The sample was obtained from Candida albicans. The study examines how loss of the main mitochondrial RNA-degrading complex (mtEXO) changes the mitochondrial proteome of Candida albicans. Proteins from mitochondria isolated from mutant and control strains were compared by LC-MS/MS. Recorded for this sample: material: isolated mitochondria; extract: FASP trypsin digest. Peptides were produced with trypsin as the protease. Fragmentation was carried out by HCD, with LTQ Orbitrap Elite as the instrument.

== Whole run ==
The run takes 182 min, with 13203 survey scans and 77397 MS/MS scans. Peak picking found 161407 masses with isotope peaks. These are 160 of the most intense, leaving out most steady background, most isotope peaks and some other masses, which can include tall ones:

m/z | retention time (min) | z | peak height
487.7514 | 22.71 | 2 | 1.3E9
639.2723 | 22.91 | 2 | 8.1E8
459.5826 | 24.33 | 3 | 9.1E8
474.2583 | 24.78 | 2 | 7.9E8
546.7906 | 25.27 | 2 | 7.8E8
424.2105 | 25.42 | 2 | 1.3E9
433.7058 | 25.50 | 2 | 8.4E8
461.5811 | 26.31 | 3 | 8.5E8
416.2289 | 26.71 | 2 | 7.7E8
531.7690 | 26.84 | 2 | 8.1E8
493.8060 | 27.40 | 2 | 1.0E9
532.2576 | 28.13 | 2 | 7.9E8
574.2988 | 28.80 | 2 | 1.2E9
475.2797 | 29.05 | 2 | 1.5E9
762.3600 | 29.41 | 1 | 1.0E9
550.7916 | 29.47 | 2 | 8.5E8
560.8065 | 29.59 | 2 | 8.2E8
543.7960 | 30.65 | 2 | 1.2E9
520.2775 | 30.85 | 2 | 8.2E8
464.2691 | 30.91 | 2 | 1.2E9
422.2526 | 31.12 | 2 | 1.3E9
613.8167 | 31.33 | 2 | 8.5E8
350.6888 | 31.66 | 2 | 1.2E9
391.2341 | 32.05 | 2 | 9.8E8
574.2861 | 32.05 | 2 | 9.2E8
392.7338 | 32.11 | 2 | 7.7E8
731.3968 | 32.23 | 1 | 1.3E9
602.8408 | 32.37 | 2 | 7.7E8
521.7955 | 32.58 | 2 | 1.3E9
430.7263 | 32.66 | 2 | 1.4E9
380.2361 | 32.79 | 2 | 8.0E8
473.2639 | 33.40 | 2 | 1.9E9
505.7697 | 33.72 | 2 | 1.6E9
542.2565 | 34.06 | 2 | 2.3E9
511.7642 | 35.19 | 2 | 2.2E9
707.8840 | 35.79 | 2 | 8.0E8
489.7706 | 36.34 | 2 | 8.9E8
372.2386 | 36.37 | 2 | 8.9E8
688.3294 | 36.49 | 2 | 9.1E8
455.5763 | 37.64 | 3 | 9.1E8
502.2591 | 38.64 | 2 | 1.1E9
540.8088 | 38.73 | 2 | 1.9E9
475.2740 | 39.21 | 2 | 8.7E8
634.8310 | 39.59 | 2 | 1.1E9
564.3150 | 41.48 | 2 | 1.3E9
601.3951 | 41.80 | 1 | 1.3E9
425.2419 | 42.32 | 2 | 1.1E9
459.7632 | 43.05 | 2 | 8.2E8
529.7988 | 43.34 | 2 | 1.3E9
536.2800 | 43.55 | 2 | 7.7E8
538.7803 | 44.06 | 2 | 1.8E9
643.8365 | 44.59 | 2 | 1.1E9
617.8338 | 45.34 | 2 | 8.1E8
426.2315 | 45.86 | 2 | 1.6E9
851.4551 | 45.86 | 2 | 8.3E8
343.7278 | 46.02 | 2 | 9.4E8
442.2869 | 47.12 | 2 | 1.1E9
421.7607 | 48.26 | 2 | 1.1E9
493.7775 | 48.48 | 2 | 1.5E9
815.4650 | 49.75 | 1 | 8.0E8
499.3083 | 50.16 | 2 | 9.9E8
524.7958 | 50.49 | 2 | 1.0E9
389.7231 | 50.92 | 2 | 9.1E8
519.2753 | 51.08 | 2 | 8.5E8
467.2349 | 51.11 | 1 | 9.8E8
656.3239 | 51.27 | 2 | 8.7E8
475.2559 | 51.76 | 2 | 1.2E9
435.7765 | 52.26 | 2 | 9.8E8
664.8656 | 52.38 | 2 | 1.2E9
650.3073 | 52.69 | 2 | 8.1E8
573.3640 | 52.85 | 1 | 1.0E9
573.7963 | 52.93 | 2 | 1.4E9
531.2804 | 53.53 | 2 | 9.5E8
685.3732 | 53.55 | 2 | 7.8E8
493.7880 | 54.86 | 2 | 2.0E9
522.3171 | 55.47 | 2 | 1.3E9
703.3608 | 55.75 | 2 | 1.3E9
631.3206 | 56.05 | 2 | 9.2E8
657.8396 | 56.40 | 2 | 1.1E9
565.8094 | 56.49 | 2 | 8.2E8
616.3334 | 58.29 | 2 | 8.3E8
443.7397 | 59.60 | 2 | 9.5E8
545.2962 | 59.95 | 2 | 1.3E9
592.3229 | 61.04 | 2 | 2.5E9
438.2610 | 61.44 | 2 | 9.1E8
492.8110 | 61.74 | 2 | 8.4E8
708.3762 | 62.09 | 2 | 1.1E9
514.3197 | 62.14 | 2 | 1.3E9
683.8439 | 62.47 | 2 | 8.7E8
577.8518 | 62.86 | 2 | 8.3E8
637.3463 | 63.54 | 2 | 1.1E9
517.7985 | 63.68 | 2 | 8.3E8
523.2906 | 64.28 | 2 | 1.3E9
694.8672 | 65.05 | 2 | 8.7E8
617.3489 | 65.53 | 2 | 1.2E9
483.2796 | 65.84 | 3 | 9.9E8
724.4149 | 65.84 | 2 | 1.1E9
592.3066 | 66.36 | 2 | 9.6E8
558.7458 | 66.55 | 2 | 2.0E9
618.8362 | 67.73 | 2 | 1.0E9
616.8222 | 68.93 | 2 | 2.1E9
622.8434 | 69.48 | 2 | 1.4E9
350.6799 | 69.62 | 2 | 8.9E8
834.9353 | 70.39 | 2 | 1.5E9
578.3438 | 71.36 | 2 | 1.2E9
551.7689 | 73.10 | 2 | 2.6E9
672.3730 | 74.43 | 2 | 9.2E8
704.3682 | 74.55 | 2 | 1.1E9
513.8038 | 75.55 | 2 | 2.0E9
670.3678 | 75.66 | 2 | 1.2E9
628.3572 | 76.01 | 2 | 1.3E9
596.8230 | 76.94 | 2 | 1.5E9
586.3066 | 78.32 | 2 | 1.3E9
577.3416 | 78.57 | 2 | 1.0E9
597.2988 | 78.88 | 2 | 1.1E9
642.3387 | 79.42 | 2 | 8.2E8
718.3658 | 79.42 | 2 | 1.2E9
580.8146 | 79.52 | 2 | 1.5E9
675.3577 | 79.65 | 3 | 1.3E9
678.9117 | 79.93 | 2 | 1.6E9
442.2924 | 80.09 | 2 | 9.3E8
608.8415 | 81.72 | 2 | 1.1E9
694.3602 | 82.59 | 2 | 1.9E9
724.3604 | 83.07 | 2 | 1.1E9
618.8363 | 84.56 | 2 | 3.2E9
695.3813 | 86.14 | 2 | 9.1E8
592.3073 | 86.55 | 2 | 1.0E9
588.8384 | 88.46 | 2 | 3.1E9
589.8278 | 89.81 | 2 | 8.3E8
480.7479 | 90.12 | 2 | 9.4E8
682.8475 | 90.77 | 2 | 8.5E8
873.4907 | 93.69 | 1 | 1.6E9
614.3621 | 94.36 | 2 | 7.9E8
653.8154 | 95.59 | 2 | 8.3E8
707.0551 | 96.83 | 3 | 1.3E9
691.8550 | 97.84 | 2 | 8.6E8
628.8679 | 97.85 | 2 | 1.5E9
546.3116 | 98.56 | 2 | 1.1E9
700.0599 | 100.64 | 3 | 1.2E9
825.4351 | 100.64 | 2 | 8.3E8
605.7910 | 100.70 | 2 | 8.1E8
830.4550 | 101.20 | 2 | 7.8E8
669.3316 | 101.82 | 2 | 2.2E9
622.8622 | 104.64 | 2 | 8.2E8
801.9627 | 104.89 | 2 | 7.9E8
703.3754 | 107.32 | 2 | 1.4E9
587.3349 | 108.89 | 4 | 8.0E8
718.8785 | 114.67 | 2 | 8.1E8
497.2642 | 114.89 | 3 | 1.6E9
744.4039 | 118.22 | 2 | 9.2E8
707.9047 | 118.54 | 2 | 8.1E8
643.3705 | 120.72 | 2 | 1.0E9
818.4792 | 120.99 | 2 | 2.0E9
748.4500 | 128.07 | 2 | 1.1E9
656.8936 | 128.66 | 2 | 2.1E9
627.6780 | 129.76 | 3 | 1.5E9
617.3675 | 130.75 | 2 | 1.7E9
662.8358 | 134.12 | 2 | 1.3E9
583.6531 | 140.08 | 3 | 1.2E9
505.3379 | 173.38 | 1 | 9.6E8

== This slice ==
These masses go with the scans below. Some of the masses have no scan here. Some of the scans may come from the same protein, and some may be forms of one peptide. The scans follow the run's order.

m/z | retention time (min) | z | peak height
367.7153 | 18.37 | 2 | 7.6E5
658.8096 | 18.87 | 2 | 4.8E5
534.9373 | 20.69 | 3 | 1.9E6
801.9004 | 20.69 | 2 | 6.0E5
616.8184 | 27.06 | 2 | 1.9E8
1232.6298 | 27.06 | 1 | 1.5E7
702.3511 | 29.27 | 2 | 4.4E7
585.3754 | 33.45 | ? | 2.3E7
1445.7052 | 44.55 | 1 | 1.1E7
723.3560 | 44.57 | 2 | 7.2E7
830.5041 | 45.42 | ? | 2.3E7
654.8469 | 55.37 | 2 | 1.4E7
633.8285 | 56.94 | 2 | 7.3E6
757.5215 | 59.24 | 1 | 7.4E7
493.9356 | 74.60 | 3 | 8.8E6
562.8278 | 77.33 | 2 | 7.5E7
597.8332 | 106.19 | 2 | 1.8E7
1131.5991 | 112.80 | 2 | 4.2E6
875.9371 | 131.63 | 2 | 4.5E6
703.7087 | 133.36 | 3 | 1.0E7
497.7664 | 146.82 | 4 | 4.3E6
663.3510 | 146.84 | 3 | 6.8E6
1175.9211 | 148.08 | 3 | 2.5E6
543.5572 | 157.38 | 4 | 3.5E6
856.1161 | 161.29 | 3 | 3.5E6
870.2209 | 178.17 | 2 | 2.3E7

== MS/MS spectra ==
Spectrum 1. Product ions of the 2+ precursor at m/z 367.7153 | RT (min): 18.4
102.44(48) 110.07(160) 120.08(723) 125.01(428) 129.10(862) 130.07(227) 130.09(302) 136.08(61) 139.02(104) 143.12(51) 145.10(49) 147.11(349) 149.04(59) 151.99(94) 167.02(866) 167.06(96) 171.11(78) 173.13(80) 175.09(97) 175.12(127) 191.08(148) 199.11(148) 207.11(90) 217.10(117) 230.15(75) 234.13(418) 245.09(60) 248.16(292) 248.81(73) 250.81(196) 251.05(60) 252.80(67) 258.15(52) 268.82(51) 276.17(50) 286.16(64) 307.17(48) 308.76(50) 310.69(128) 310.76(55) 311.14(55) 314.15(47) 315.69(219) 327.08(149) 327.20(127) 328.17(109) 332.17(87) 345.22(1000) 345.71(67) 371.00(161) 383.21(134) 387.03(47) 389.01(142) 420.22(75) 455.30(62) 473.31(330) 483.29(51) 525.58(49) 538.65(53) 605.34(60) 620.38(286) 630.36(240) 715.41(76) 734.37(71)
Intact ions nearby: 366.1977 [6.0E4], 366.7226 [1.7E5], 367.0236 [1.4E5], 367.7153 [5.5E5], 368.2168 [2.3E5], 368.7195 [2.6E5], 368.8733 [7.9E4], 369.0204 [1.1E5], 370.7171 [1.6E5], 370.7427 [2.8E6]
Assigned peaks: no ion series assigned
Match: none found

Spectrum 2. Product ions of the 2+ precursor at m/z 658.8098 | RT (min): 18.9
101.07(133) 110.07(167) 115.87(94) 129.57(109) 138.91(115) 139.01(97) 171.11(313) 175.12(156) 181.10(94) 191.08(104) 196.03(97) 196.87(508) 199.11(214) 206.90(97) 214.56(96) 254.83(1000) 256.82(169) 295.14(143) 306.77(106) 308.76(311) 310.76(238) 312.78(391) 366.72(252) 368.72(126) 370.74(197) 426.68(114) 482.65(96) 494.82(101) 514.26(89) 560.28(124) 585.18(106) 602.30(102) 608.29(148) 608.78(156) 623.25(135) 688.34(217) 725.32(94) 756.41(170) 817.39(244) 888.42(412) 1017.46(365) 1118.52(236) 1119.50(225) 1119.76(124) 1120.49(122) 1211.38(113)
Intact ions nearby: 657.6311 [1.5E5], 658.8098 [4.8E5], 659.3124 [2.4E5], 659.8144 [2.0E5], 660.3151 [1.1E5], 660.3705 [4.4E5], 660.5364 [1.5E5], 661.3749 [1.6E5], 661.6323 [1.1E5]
Assigned peaks: y1 175.12, y4 560.28, y5 688.34, y6 817.39, y7 888.42, y8 1017.46, y9 1118.52, y10++ 608.29, b2 199.11, b2-H2O 181.10, a2 171.11, immonium Q 101.07, y10++ isotope 608.78
Match: TPTEAEQQQER (0.99)
Source protein: Djp1p (DJP1, A0A1D8PEX2)

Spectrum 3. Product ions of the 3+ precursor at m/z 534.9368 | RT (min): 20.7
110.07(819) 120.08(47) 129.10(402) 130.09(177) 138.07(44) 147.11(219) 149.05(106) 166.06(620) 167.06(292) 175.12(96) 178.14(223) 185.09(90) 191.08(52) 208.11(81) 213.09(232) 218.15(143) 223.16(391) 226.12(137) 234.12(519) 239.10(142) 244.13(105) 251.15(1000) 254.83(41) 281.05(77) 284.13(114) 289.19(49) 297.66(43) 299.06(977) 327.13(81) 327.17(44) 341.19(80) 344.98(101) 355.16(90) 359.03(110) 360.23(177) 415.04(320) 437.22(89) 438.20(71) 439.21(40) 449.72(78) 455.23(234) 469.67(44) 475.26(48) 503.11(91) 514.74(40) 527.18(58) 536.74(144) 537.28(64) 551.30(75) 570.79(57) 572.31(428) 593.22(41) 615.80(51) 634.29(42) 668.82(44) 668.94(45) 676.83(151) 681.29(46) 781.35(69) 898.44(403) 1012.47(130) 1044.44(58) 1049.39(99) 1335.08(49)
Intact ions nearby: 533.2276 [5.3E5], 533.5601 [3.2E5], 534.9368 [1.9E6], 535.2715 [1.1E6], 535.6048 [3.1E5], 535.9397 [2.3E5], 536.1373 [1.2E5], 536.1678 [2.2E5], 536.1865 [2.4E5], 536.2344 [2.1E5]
Assigned peaks: y1 147.11, y2 218.15, y3 289.19, y4 360.23, y5 475.26, y6 572.31, y9 898.44, y9++ 449.72, y10 1012.47, y11++ 570.79, y13++ 676.83, b2 251.15, y1-H2O 129.10, y1-NH3 130.09, a2 223.16, int(PDA) 284.13, int(PND) 327.13, int(PDK) 341.19, int(PDAA) 355.16, int(PDKN) 455.23, immonium H 110.07
Match: LHPDKNPNDPDAAAK (0.99)
Source protein: Djp1p (DJP1, A0A1D8PEX2)

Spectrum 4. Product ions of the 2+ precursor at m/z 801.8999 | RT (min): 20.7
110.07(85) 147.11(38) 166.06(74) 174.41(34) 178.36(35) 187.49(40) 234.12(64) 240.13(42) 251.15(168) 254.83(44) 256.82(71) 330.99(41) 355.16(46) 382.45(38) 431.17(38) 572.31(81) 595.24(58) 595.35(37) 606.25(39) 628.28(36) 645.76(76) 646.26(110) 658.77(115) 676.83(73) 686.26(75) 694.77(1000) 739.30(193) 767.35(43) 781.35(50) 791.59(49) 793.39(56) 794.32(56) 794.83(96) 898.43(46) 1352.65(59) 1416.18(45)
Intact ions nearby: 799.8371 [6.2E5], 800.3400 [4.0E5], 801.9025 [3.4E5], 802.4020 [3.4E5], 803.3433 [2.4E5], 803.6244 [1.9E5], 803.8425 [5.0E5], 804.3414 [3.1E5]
The same neutral mass as scan 3, at another charge and at about the same time. Recurring here: scan 3's b2, y1, y6, y9 and y13++.
Assigned peaks: y1 147.11, y6 572.31, y9 898.43, y13 1352.65, y13++ 676.83, b2 251.15, p-NH3++ 793.39, immonium H 110.07
Match: LHPDKNPNDPDAAAK (0.90)
Source protein: Djp1p (DJP1, A0A1D8PEX2)

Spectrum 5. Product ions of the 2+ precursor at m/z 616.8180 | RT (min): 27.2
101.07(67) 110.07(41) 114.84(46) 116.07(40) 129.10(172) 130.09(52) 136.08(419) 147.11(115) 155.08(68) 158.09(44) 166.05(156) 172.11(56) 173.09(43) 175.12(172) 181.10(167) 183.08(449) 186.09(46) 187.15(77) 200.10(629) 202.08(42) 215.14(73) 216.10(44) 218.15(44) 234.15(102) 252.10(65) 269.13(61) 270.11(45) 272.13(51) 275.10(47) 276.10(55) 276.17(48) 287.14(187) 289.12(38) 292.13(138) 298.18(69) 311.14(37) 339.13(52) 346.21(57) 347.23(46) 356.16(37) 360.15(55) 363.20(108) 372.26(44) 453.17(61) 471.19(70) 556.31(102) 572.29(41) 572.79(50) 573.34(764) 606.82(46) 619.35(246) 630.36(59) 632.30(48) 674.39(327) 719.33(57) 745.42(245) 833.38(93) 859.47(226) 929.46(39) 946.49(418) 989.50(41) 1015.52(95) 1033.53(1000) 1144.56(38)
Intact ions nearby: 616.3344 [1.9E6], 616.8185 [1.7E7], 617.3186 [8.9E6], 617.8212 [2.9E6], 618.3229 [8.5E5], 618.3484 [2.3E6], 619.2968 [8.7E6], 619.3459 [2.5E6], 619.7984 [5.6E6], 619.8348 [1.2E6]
Assigned peaks: y1 175.12, y2 276.17, y3 363.20, y5 573.34, y6 674.39, y7 745.42, y8 859.47, y9 946.49, y10 1033.53, b2 200.10, b3 287.14, y1-NH3 158.09, y5-NH3 556.31, y10-H2O 1015.52, y11-NH3 1144.56, y11-H2O++ 572.29, b2-NH3 183.08, b3-H2O 269.13, b3-NH3 270.11, b4-H2O 356.16, b5-NH3 471.19, a2 172.11, int(AT-H2O) 155.08, int(AT) 173.09, int(NA) 186.09, int(SN) 202.08, int(QS) 216.10, int(SSN) 289.12, int(PLS) 298.18, int(SSNA) 360.15, immonium Q 101.07, y11-H2O++ isotope 572.79
Match: AQSSNATPLSTR (0.99)
Source protein: Protein transport protein Sec61 subunit beta (CAALFM_CR01490CA, A0A1D8PRY9)

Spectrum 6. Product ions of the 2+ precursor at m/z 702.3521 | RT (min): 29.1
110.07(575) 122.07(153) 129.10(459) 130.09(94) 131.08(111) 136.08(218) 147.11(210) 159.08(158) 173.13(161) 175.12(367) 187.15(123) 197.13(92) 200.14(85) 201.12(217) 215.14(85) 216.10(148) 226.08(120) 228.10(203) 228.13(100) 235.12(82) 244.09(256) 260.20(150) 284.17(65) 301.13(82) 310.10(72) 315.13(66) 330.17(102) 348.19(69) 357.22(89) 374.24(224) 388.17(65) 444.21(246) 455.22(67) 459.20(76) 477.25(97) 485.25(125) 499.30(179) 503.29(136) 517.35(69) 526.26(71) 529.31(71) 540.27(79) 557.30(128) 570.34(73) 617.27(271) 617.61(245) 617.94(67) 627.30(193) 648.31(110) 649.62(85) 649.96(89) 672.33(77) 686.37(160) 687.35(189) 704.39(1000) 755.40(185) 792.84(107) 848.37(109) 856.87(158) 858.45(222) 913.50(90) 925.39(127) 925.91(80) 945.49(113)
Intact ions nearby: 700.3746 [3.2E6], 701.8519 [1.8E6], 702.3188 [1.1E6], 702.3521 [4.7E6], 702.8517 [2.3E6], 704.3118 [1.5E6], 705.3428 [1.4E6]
Assigned peaks: y1 175.12, y5 499.30, y6 570.34, y9 913.50, b2 159.08, b3-H2O 228.10, b4-H2O 315.13, a2 131.08
Match: SASSSATNQAPGGLR (0.90)
Source protein: Protein transport protein Sec61 subunit beta (CAALFM_CR01490CA, A0A1D8PRY9)

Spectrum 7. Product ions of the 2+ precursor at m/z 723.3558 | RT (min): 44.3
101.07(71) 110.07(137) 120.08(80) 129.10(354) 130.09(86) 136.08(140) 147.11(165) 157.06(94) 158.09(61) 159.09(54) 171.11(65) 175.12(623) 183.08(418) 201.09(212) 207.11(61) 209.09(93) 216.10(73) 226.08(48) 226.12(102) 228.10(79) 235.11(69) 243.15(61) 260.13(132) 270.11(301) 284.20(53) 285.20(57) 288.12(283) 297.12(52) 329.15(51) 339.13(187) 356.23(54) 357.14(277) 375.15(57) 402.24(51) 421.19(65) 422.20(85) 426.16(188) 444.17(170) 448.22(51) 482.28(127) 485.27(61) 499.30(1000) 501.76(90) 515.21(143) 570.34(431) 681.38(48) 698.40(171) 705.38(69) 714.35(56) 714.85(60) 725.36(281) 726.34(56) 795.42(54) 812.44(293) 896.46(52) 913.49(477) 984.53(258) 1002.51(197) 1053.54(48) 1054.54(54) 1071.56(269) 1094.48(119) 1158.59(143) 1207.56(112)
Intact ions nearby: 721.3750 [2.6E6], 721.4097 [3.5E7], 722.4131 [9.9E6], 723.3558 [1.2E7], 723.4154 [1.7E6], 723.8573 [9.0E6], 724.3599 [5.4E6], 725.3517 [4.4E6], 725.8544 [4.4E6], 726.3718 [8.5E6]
Against scan 6, the neutral mass is about 42.01 Da heavier. Shared peaks include that scan's y1, y5, y6 and y9. Moved by the same mass: that scan's b2 to 201.09.
Assigned peaks: y1 175.12, y5 499.30, y6 570.34, y7 698.40, y8 812.44, y9 913.49, y10 984.53, y11 1071.56, y12 1158.59, b2 201.09, b3 288.12, b4 375.15, y1-NH3 158.09, y5-NH3 482.28, y7-NH3 681.38, y8-NH3 795.42, y9-NH3 896.46, y11-H2O 1053.54, y11-NH3 1054.54, b2-H2O 183.08, b3-H2O 270.11, b4-H2O 357.14, b5-H2O 444.17, b6-H2O 515.21, a3 260.13, p-H2O++ 714.35, int(GL) 171.11, int(TN) 216.10, int(APG) 226.12, immonium Q 101.07, p-H2O++ isotope 714.85
Match: [Acetyl]-SASSSATNQAPGGLR (0.99)
Source protein: Protein transport protein Sec61 subunit beta (CAALFM_CR01490CA, A0A1D8PRY9)

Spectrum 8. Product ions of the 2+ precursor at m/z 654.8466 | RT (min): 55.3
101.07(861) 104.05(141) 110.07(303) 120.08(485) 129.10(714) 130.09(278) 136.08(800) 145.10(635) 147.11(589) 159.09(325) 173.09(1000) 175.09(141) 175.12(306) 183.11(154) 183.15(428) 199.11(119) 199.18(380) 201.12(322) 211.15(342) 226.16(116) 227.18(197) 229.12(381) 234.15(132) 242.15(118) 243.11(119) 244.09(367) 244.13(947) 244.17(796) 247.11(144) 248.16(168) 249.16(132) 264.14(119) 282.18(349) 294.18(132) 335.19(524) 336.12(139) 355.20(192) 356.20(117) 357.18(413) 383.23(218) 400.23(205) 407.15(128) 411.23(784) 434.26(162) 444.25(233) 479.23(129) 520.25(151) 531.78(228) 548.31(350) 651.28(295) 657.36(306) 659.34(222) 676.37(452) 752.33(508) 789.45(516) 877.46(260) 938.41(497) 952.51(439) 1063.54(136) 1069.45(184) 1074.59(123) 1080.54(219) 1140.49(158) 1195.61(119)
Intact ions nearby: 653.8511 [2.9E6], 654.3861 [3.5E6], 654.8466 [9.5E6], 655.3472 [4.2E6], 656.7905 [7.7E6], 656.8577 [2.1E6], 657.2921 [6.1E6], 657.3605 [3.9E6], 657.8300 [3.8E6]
Assigned peaks: y1 147.11, y2 248.16, y3 335.19, y4 434.26, y5 548.31, y6 676.37, y7 789.45, y8 952.51, y10 1195.61, b2 229.12, b3 357.18, b4 520.25, y1-H2O 129.10, y1-NH3 130.09, y6-NH3 659.34, y9-NH3 1063.54, y9-H2O++ 531.78, a2 201.12, immonium Q 101.07, immonium Y 136.08
Match: LDQYLQNVSTK (0.99)
Source protein: Uncharacterized protein (CAALFM_C106440CA, A0A1D8PDU6)

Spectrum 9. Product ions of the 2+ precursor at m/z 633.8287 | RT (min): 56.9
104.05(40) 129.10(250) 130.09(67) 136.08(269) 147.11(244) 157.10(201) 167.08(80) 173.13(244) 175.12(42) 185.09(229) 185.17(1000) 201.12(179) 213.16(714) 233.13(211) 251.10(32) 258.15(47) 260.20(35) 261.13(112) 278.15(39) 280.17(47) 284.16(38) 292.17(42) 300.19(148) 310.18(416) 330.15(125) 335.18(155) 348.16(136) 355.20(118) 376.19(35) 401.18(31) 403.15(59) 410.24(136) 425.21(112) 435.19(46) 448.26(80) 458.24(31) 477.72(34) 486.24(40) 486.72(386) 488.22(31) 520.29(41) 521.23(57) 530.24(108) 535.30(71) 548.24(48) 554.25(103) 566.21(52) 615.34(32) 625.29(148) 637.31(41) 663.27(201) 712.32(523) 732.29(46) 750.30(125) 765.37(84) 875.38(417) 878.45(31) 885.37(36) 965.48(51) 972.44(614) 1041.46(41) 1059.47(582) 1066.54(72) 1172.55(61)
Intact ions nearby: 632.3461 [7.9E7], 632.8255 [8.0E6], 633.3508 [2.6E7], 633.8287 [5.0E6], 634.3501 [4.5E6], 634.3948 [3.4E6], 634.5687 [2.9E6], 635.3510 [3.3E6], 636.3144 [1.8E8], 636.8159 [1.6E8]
Assigned peaks: y1 175.12, y5 637.31, y6 765.37, y7 878.45, y8 965.48, y9 1066.54, b2 201.12, b3-H2O 284.16, a2 173.13, immonium Y 136.08
Match: SITSLQNYANR (0.90)
Source protein: Uncharacterized protein (CAALFM_C106440CA, A0A1D8PDU6)

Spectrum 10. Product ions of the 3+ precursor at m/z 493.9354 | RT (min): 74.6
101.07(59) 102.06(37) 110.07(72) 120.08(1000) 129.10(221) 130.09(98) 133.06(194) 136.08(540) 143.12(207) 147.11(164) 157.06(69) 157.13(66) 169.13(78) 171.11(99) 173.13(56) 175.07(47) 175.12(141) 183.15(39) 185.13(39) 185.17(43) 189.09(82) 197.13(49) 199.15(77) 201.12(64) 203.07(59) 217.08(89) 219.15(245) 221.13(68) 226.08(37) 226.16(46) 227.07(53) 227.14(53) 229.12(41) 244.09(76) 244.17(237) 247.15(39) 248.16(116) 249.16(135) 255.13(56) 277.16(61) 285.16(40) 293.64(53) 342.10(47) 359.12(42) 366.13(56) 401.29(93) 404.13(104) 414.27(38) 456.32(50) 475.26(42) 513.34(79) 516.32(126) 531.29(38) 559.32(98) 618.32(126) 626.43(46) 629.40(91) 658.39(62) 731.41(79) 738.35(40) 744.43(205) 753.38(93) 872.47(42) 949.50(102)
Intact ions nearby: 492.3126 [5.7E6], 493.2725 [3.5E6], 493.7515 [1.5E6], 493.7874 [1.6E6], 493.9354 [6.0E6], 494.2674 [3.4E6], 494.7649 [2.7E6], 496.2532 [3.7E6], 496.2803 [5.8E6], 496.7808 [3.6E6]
Assigned peaks: y1 147.11, y2 248.16, y6 753.38, y8 949.50, y8++ 475.26, b2 247.15, b5 531.29, y1-H2O 129.10, y1-NH3 130.09, a2 219.15, int(GIN) 285.16, immonium F 120.08
Match: FVGINPVFDKDTK (0.90)
Source protein: Uncharacterized protein (CAALFM_C106440CA, A0A1D8PDU6)

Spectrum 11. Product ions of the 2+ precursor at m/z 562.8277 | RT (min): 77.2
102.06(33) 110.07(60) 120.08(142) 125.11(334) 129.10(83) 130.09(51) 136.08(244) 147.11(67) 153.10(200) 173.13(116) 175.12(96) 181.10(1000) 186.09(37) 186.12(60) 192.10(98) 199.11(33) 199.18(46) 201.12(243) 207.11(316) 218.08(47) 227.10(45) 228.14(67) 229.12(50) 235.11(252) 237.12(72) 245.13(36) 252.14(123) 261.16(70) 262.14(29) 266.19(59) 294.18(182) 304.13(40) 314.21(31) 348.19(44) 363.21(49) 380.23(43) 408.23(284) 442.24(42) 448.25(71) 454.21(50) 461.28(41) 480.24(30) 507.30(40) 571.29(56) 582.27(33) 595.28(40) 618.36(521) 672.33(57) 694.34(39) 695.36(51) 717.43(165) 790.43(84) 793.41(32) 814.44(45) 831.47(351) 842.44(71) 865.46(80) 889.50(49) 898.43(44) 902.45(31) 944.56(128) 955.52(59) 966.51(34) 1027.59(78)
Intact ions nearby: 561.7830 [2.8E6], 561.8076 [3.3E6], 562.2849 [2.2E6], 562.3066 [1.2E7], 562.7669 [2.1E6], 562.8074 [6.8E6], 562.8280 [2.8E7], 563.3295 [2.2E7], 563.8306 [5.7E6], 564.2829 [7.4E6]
Assigned peaks: no ion series assigned
Match: no peptide assigned

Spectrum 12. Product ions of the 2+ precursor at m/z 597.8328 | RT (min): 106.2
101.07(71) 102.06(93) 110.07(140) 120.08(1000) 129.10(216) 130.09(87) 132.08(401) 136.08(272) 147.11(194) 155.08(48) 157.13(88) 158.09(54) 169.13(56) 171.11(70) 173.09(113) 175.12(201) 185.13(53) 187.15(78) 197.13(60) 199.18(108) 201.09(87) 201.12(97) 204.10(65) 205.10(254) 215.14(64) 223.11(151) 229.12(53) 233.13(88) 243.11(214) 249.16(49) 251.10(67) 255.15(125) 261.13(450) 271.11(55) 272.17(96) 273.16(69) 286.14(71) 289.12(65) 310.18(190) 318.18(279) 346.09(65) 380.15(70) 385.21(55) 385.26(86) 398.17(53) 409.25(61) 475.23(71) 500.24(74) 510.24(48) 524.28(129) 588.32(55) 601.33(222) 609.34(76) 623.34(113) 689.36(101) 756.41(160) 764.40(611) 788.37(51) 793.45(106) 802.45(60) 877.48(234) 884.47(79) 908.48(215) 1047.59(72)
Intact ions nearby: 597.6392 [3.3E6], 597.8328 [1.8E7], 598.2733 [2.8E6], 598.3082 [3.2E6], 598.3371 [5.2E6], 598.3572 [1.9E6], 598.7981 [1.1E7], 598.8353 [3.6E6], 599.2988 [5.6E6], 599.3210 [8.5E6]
Assigned peaks: y1 175.12, y2 272.17, y3 385.26, y5 601.33, y6 764.40, y7 877.48, y9 1047.59, b2 205.10, b3 318.18, y1-NH3 158.09, y2-NH3 255.15, int(YSE) 380.15, immonium E 102.06, immonium F 120.08, immonium Y 136.08
Match: FGLIYSELPR (0.99)
Source protein: DUF4484 domain-containing protein (CAALFM_C300160CA, Q5A7K9)

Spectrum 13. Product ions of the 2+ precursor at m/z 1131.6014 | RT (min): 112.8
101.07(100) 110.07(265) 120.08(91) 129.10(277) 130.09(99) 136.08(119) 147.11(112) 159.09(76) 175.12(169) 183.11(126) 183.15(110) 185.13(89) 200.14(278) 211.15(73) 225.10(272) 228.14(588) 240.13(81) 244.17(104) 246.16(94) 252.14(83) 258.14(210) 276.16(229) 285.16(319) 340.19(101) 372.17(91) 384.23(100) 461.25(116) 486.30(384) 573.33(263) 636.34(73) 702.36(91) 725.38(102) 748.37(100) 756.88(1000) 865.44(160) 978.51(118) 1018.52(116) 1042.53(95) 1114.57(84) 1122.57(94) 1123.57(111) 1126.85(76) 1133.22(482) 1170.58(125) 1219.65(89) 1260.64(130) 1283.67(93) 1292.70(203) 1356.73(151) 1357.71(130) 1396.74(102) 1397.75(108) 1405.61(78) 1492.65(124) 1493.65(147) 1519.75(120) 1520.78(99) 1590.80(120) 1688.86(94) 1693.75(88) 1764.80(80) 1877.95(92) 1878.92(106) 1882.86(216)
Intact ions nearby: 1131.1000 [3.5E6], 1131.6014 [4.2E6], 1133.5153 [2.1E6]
Assigned peaks: y1 147.11, y2 276.16, y4 486.30, y5 573.33, y6 702.36, y7 865.44, y8 978.51, y10 1219.65, y11 1356.73, y12 1519.75, y13 1590.80, y16 1877.95, b2 228.14, b3 285.16, b4 384.23, b10 1042.53, b11 1170.58, b12 1283.67, b13 1396.74, b15 1688.86, y1-H2O 129.10, y1-NH3 130.09, y2-H2O 258.14, b8-NH3 725.38, a2 200.14, p-NH3++ 1122.57, int(PI-CO) 183.15, int(LA) 185.13, int(PI) 211.15, int(PIE) 340.19, int(AYH) 372.17, immonium Q 101.07, immonium H 110.07, immonium Y 136.08, b13 isotope 1397.75
Match: NLGVSSLAYHQLLYESPIEK at M+1 (0.99)
Source protein: Uncharacterized protein (CAALFM_C106440CA, A0A1D8PDU6)

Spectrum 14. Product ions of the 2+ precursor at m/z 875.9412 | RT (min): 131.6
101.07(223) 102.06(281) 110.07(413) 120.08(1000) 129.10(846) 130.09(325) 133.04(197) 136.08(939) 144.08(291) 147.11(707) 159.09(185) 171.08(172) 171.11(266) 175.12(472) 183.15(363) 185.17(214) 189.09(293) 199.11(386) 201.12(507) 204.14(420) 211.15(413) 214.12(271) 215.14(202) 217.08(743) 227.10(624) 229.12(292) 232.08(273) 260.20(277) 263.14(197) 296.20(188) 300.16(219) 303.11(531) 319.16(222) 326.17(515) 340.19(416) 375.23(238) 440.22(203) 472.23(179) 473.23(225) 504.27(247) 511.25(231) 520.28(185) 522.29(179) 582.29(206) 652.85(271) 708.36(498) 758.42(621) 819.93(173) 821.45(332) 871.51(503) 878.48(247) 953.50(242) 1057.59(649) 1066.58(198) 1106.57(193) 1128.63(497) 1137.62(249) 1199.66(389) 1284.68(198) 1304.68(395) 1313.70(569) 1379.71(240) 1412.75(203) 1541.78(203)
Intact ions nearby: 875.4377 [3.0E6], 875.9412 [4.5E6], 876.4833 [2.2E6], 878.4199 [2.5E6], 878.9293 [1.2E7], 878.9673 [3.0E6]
Assigned peaks: y1 147.11, y3 375.23, y4 504.27, y9 1106.57, y11 1304.68, y11++ 652.85, b2 217.08, y1-H2O 129.10, y1-NH3 130.09, a2 189.09, immonium E 102.06, immonium F 120.08
Match: TDIDPTFNDLIELDK at M+2 (0.90)
Source protein: Uncharacterized protein (CAALFM_C106440CA, A0A1D8PDU6)

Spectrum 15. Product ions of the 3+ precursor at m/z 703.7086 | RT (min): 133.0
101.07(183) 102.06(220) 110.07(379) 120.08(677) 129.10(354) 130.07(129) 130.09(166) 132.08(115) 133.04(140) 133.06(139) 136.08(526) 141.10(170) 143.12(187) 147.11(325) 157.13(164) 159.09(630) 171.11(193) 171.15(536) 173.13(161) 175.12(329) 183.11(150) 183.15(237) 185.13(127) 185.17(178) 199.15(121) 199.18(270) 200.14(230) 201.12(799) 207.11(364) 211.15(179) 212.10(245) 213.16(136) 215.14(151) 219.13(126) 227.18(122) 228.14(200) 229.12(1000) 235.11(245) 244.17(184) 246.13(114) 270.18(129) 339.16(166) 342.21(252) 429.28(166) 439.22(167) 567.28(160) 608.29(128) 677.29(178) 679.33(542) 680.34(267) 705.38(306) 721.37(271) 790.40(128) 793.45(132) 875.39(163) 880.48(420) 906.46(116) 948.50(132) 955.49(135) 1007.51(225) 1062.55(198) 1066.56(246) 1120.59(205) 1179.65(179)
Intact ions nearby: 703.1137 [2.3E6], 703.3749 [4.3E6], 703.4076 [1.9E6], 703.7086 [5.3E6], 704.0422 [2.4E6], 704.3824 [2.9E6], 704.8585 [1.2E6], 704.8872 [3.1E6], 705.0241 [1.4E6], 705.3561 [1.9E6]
Assigned peaks: y1 175.12, y5 679.33, y7 906.46, y8 1007.51, y9 1120.59, y16++ 955.49, b2 199.15, a2 171.15, immonium E 102.06, immonium H 110.07, immonium F 120.08
Match: VVPNVDNHLLTNLPEMFR at M+1 (0.90)
Source protein: DUF4484 domain-containing protein (CAALFM_C300160CA, Q5A7K9)

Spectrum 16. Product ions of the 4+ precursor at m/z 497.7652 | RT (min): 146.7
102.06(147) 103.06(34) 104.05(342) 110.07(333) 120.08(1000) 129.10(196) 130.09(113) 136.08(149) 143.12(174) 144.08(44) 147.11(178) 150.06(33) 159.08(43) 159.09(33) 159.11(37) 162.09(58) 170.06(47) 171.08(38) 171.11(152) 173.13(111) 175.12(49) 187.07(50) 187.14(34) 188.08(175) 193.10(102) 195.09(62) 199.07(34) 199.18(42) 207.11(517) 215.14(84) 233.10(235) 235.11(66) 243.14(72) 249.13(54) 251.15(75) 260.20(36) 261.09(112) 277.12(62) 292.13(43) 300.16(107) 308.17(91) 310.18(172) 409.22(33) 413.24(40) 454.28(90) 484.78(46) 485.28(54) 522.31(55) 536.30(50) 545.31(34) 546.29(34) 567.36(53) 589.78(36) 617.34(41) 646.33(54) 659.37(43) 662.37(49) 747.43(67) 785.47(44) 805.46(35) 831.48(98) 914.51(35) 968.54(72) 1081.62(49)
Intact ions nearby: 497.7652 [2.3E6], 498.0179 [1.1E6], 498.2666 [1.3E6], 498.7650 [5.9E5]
Assigned peaks: y1 147.11, y2 310.18, y5 617.34, y7 831.48, y8 968.54, y8++ 484.78, y9 1081.62, y11++ 662.37, y13++ 747.43, b2 261.09, y1-H2O 129.10, y1-NH3 130.09, a2 233.10, int(GL-CO) 143.12, int(GL) 171.11, int(TI-CO) 187.14, int(GH) 195.09, int(SF-CO) 207.11, int(TI) 215.14, int(SF) 235.11, int(LE) 243.14, int(LH) 251.15, int(SFG) 292.13, int(GLE) 300.16, int(IGH) 308.17, int(HTIG) 409.22, int(GLEI) 413.24, immonium E 102.06, immonium M 104.05, immonium H 110.07, immonium F 120.08, immonium Y 136.08, y8++ isotope 485.28
Match: MESFGLEILHTIGHIYK (0.99)
Source protein: Djp1p (DJP1, A0A1D8PEX2)

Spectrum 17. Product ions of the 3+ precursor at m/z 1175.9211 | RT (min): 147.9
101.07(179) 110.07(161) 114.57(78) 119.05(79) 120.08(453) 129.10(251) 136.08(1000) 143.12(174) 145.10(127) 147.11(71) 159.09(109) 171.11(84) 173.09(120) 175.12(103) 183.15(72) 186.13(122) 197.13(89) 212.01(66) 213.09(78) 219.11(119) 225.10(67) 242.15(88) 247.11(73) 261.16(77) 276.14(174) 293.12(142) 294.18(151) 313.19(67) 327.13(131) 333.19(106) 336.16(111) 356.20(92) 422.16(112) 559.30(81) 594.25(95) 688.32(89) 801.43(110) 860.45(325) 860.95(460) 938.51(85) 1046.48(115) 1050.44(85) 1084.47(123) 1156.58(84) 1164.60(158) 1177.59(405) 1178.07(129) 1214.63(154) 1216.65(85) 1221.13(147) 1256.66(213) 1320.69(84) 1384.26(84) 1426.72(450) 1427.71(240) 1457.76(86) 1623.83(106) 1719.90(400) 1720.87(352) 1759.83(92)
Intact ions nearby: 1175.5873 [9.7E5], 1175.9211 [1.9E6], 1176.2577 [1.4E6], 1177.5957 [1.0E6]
Assigned peaks: y1 175.12, y4 559.30, y6 801.43, y9 1214.63, y11 1426.72, y14 1719.90, y14++ 860.45, y19++ 1164.60, y20++ 1221.13, y21++ 1256.66, y22++ 1320.69, b2 173.09, b3 336.16, b5 594.25, b9 1084.47, y24-NH3++ 1457.76, a2 145.10, int(GK) 186.13, int(PV) 197.13, int(PD) 213.09, int(LF) 261.16, int(YE) 293.12, int(PPV) 294.18, int(QAL) 313.19, int(PDN) 327.13, int(FGK) 333.19, int(YEE) 422.16, immonium Q 101.07, immonium F 120.08, immonium Y 136.08, immonium W 159.09, y14++ isotope 860.95
Match: TAYEEYQQALFQ[Deamidated]FGKPPVPDNWIIEQQQR at M+1 (0.75); or TAYEEYQQALFQFGKPPVPDN[Deamidated]WIIEQQQR at M+1 (0.15)
Source protein: Uncharacterized protein (CAALFM_C106440CA, A0A1D8PDU6)

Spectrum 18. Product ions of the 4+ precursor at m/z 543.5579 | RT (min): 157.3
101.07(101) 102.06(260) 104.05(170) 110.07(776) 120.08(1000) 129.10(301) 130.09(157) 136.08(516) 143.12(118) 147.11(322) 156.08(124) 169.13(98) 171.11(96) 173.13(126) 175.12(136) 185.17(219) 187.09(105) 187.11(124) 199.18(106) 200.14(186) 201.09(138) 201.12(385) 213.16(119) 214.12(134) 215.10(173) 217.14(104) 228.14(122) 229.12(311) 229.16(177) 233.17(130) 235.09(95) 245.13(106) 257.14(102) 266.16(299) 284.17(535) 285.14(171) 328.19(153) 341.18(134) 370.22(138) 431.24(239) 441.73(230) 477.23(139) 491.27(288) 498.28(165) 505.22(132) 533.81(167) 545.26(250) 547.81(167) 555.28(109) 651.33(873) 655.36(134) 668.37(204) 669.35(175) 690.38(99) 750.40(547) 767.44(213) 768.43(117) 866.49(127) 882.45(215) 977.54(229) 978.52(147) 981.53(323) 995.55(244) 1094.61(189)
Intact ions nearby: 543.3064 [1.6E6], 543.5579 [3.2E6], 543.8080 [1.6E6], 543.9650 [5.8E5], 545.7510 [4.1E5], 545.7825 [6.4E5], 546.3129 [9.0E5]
Assigned peaks: y1 147.11, y2 284.17, y3 431.24, y5 651.33, y6 750.40, y8 977.54, b7 767.44, b8 866.49, b9 981.53, b9++ 491.27, b10 1094.61, b10++ 547.81, y1-H2O 129.10, y1-NH3 130.09, y2-H2O 266.16, y17-H2O++ 978.52, a2 169.13, int(LV-CO) 185.17, int(VD-CO) 187.11, int(NI-CO) 200.14, int(DL-CO) 201.12, int(LV) 213.16, int(VN) 214.12, int(VD) 215.10, int(NI) 228.14, int(DL) 229.12, int(FH-CO) 257.14, int(FH) 285.14, int(VDL) 328.19, int(PDK) 341.18, int(GYFH) 505.22, int(PDKVD) 555.28, int(PDKVDL) 668.37, immonium H 110.07, immonium F 120.08, immonium Y 136.08
Match: VPDKVDLVDLVNIVGYFHK at M+1 (0.98)
Source protein: DUF4484 domain-containing protein (CAALFM_C300160CA, Q5A7K9)

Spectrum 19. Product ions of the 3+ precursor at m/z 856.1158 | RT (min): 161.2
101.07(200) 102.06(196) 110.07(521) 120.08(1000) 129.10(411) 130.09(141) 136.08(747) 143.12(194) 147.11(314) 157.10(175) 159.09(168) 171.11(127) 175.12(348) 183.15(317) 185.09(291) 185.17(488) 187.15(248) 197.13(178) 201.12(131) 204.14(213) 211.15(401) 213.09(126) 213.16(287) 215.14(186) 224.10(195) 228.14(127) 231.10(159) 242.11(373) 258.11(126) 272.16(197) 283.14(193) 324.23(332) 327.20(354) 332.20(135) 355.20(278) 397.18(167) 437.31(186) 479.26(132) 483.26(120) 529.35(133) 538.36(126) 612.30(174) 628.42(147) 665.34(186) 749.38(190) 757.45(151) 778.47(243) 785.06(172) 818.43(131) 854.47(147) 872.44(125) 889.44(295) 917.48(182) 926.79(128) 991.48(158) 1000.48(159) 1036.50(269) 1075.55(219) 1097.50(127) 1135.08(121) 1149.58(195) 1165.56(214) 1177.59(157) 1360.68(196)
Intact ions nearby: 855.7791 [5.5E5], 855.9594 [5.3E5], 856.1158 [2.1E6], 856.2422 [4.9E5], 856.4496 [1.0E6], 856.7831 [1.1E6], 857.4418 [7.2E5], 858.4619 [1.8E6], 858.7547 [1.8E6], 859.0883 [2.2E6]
Assigned peaks: y1 147.11, y2 204.14, y3 332.20, y4 479.26, y5 665.34, y7 889.44, y8 1036.50, b2 213.16, y1-H2O 129.10, y1-NH3 130.09, y17-NH3++ 991.48, a2 185.17, int(PSG-H2O) 224.10, int(PSG) 242.11, int(LPSG) 355.20, int(PSGIQ) 483.26, int(PSGIQE) 612.30, immonium Q 101.07, immonium E 102.06, immonium H 110.07, immonium F 120.08, immonium W 159.09
Match: VLPSGIQEFGTSTVLFSHWFQGK at M+1 (0.80); or VLPSGIQ[Deamidated]EFGTSTVLFSHWFQGK (0.10)
The 1 Da shift has two readings: isotope or deamidation.
Source protein: DUF4484 domain-containing protein (CAALFM_C300160CA, Q5A7K9)

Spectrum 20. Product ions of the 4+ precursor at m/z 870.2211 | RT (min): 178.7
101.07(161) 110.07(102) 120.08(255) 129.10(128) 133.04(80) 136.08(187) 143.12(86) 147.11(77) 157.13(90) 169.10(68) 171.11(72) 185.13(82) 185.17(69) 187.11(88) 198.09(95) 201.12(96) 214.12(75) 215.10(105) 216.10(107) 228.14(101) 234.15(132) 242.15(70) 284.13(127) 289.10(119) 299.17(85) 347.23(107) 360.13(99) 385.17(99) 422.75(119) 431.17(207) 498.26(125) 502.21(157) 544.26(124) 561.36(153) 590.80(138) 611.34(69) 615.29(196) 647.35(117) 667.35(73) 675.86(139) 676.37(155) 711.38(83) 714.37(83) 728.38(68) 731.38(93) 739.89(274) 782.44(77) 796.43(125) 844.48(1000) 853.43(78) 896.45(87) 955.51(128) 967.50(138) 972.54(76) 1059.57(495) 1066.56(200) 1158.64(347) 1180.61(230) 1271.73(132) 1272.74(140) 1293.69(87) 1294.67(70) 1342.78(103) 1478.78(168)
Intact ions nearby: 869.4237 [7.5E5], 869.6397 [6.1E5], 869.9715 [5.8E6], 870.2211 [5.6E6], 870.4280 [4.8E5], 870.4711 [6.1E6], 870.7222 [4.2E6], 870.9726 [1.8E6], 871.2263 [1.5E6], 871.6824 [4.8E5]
Assigned peaks: no ion series assigned
Match: unassigned

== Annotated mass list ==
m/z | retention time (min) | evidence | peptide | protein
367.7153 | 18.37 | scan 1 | unknown | -
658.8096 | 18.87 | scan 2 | TPTEAEQQQER | DJP1
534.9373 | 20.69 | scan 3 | LHPDKNPNDPDAAAK | DJP1
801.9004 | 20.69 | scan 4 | LHPDKNPNDPDAAAK | DJP1
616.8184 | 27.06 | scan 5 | AQSSNATPLSTR | Protein transport protein Sec61 subunit beta (A0A1D8PRY9)
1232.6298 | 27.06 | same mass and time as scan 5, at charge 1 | AQSSNATPLSTR | Protein transport protein Sec61 subunit beta (A0A1D8PRY9)
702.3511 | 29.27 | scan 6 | SASSSATNQAPGGLR | Protein transport protein Sec61 subunit beta (A0A1D8PRY9)
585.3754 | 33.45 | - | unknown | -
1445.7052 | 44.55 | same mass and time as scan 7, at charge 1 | [Acetyl]-SASSSATNQAPGGLR | Protein transport protein Sec61 subunit beta (A0A1D8PRY9)
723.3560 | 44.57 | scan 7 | [Acetyl]-SASSSATNQAPGGLR | Protein transport protein Sec61 subunit beta (A0A1D8PRY9)
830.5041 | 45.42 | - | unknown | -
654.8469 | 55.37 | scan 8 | LDQYLQNVSTK | Uncharacterized protein (A0A1D8PDU6)
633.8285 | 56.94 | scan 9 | SITSLQNYANR | Uncharacterized protein (A0A1D8PDU6)
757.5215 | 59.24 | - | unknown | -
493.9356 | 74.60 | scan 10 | FVGINPVFDKDTK | Uncharacterized protein (A0A1D8PDU6)
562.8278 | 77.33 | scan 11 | unknown | -
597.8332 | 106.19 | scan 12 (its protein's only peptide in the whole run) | FGLIYSELPR | DUF4484 domain-containing protein (Q5A7K9) (rests on one peptide)
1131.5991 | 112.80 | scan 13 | NLGVSSLAYHQLLYESPIEK at M+1 | Uncharacterized protein (A0A1D8PDU6)
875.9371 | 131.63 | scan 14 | TDIDPTFNDLIELDK at M+2 | Uncharacterized protein (A0A1D8PDU6)
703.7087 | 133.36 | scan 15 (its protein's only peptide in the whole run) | VVPNVDNHLLTNLPEMFR at M+1 | DUF4484 domain-containing protein (Q5A7K9) (rests on one peptide)
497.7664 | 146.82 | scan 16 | MESFGLEILHTIGHIYK | DJP1
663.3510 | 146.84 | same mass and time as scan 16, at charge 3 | MESFGLEILHTIGHIYK | DJP1
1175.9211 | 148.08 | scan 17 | TAYEEYQQALFQ[Deamidated]FGKPPVPDNWIIEQQQR at M+1 (uncertain) | Uncharacterized protein (A0A1D8PDU6)
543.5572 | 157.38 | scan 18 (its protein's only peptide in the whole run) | VPDKVDLVDLVNIVGYFHK at M+1 | DUF4484 domain-containing protein (Q5A7K9) (rests on one peptide)
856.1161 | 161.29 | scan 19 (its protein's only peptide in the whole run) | VLPSGIQEFGTSTVLFSHWFQGK at M+1 (uncertain) | DUF4484 domain-containing protein (Q5A7K9) (rests on one peptide)
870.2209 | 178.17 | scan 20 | unknown | -

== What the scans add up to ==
- Scans 2, 3, 4 and 16: 3 peptides of Djp1p (DJP1, A0A1D8PEX2). These scans cover residues 33-47, 246-262 and 493-503 of its 508 residues.
- Scans 5, 6 and 7: 2 peptides of Protein transport protein Sec61 subunit beta (CAALFM_CR01490CA, A0A1D8PRY9). These scans cover residues 2-16 and 29-40 of its 95 residues.
- Scans 8, 9, 10, 13, 14 and 17: 6 peptides of Uncharacterized protein (CAALFM_C106440CA, A0A1D8PDU6). These scans cover residues 98-126, 174-188, 233-252, 307-317, 402-414 and 588-598 of its 871 residues.
- Scans 12, 15, 18 and 19: 4 peptides of DUF4484 domain-containing protein (CAALFM_C300160CA, Q5A7K9). These scans cover residues 40-62, 139-156, 293-302 and 377-395 of its 477 residues.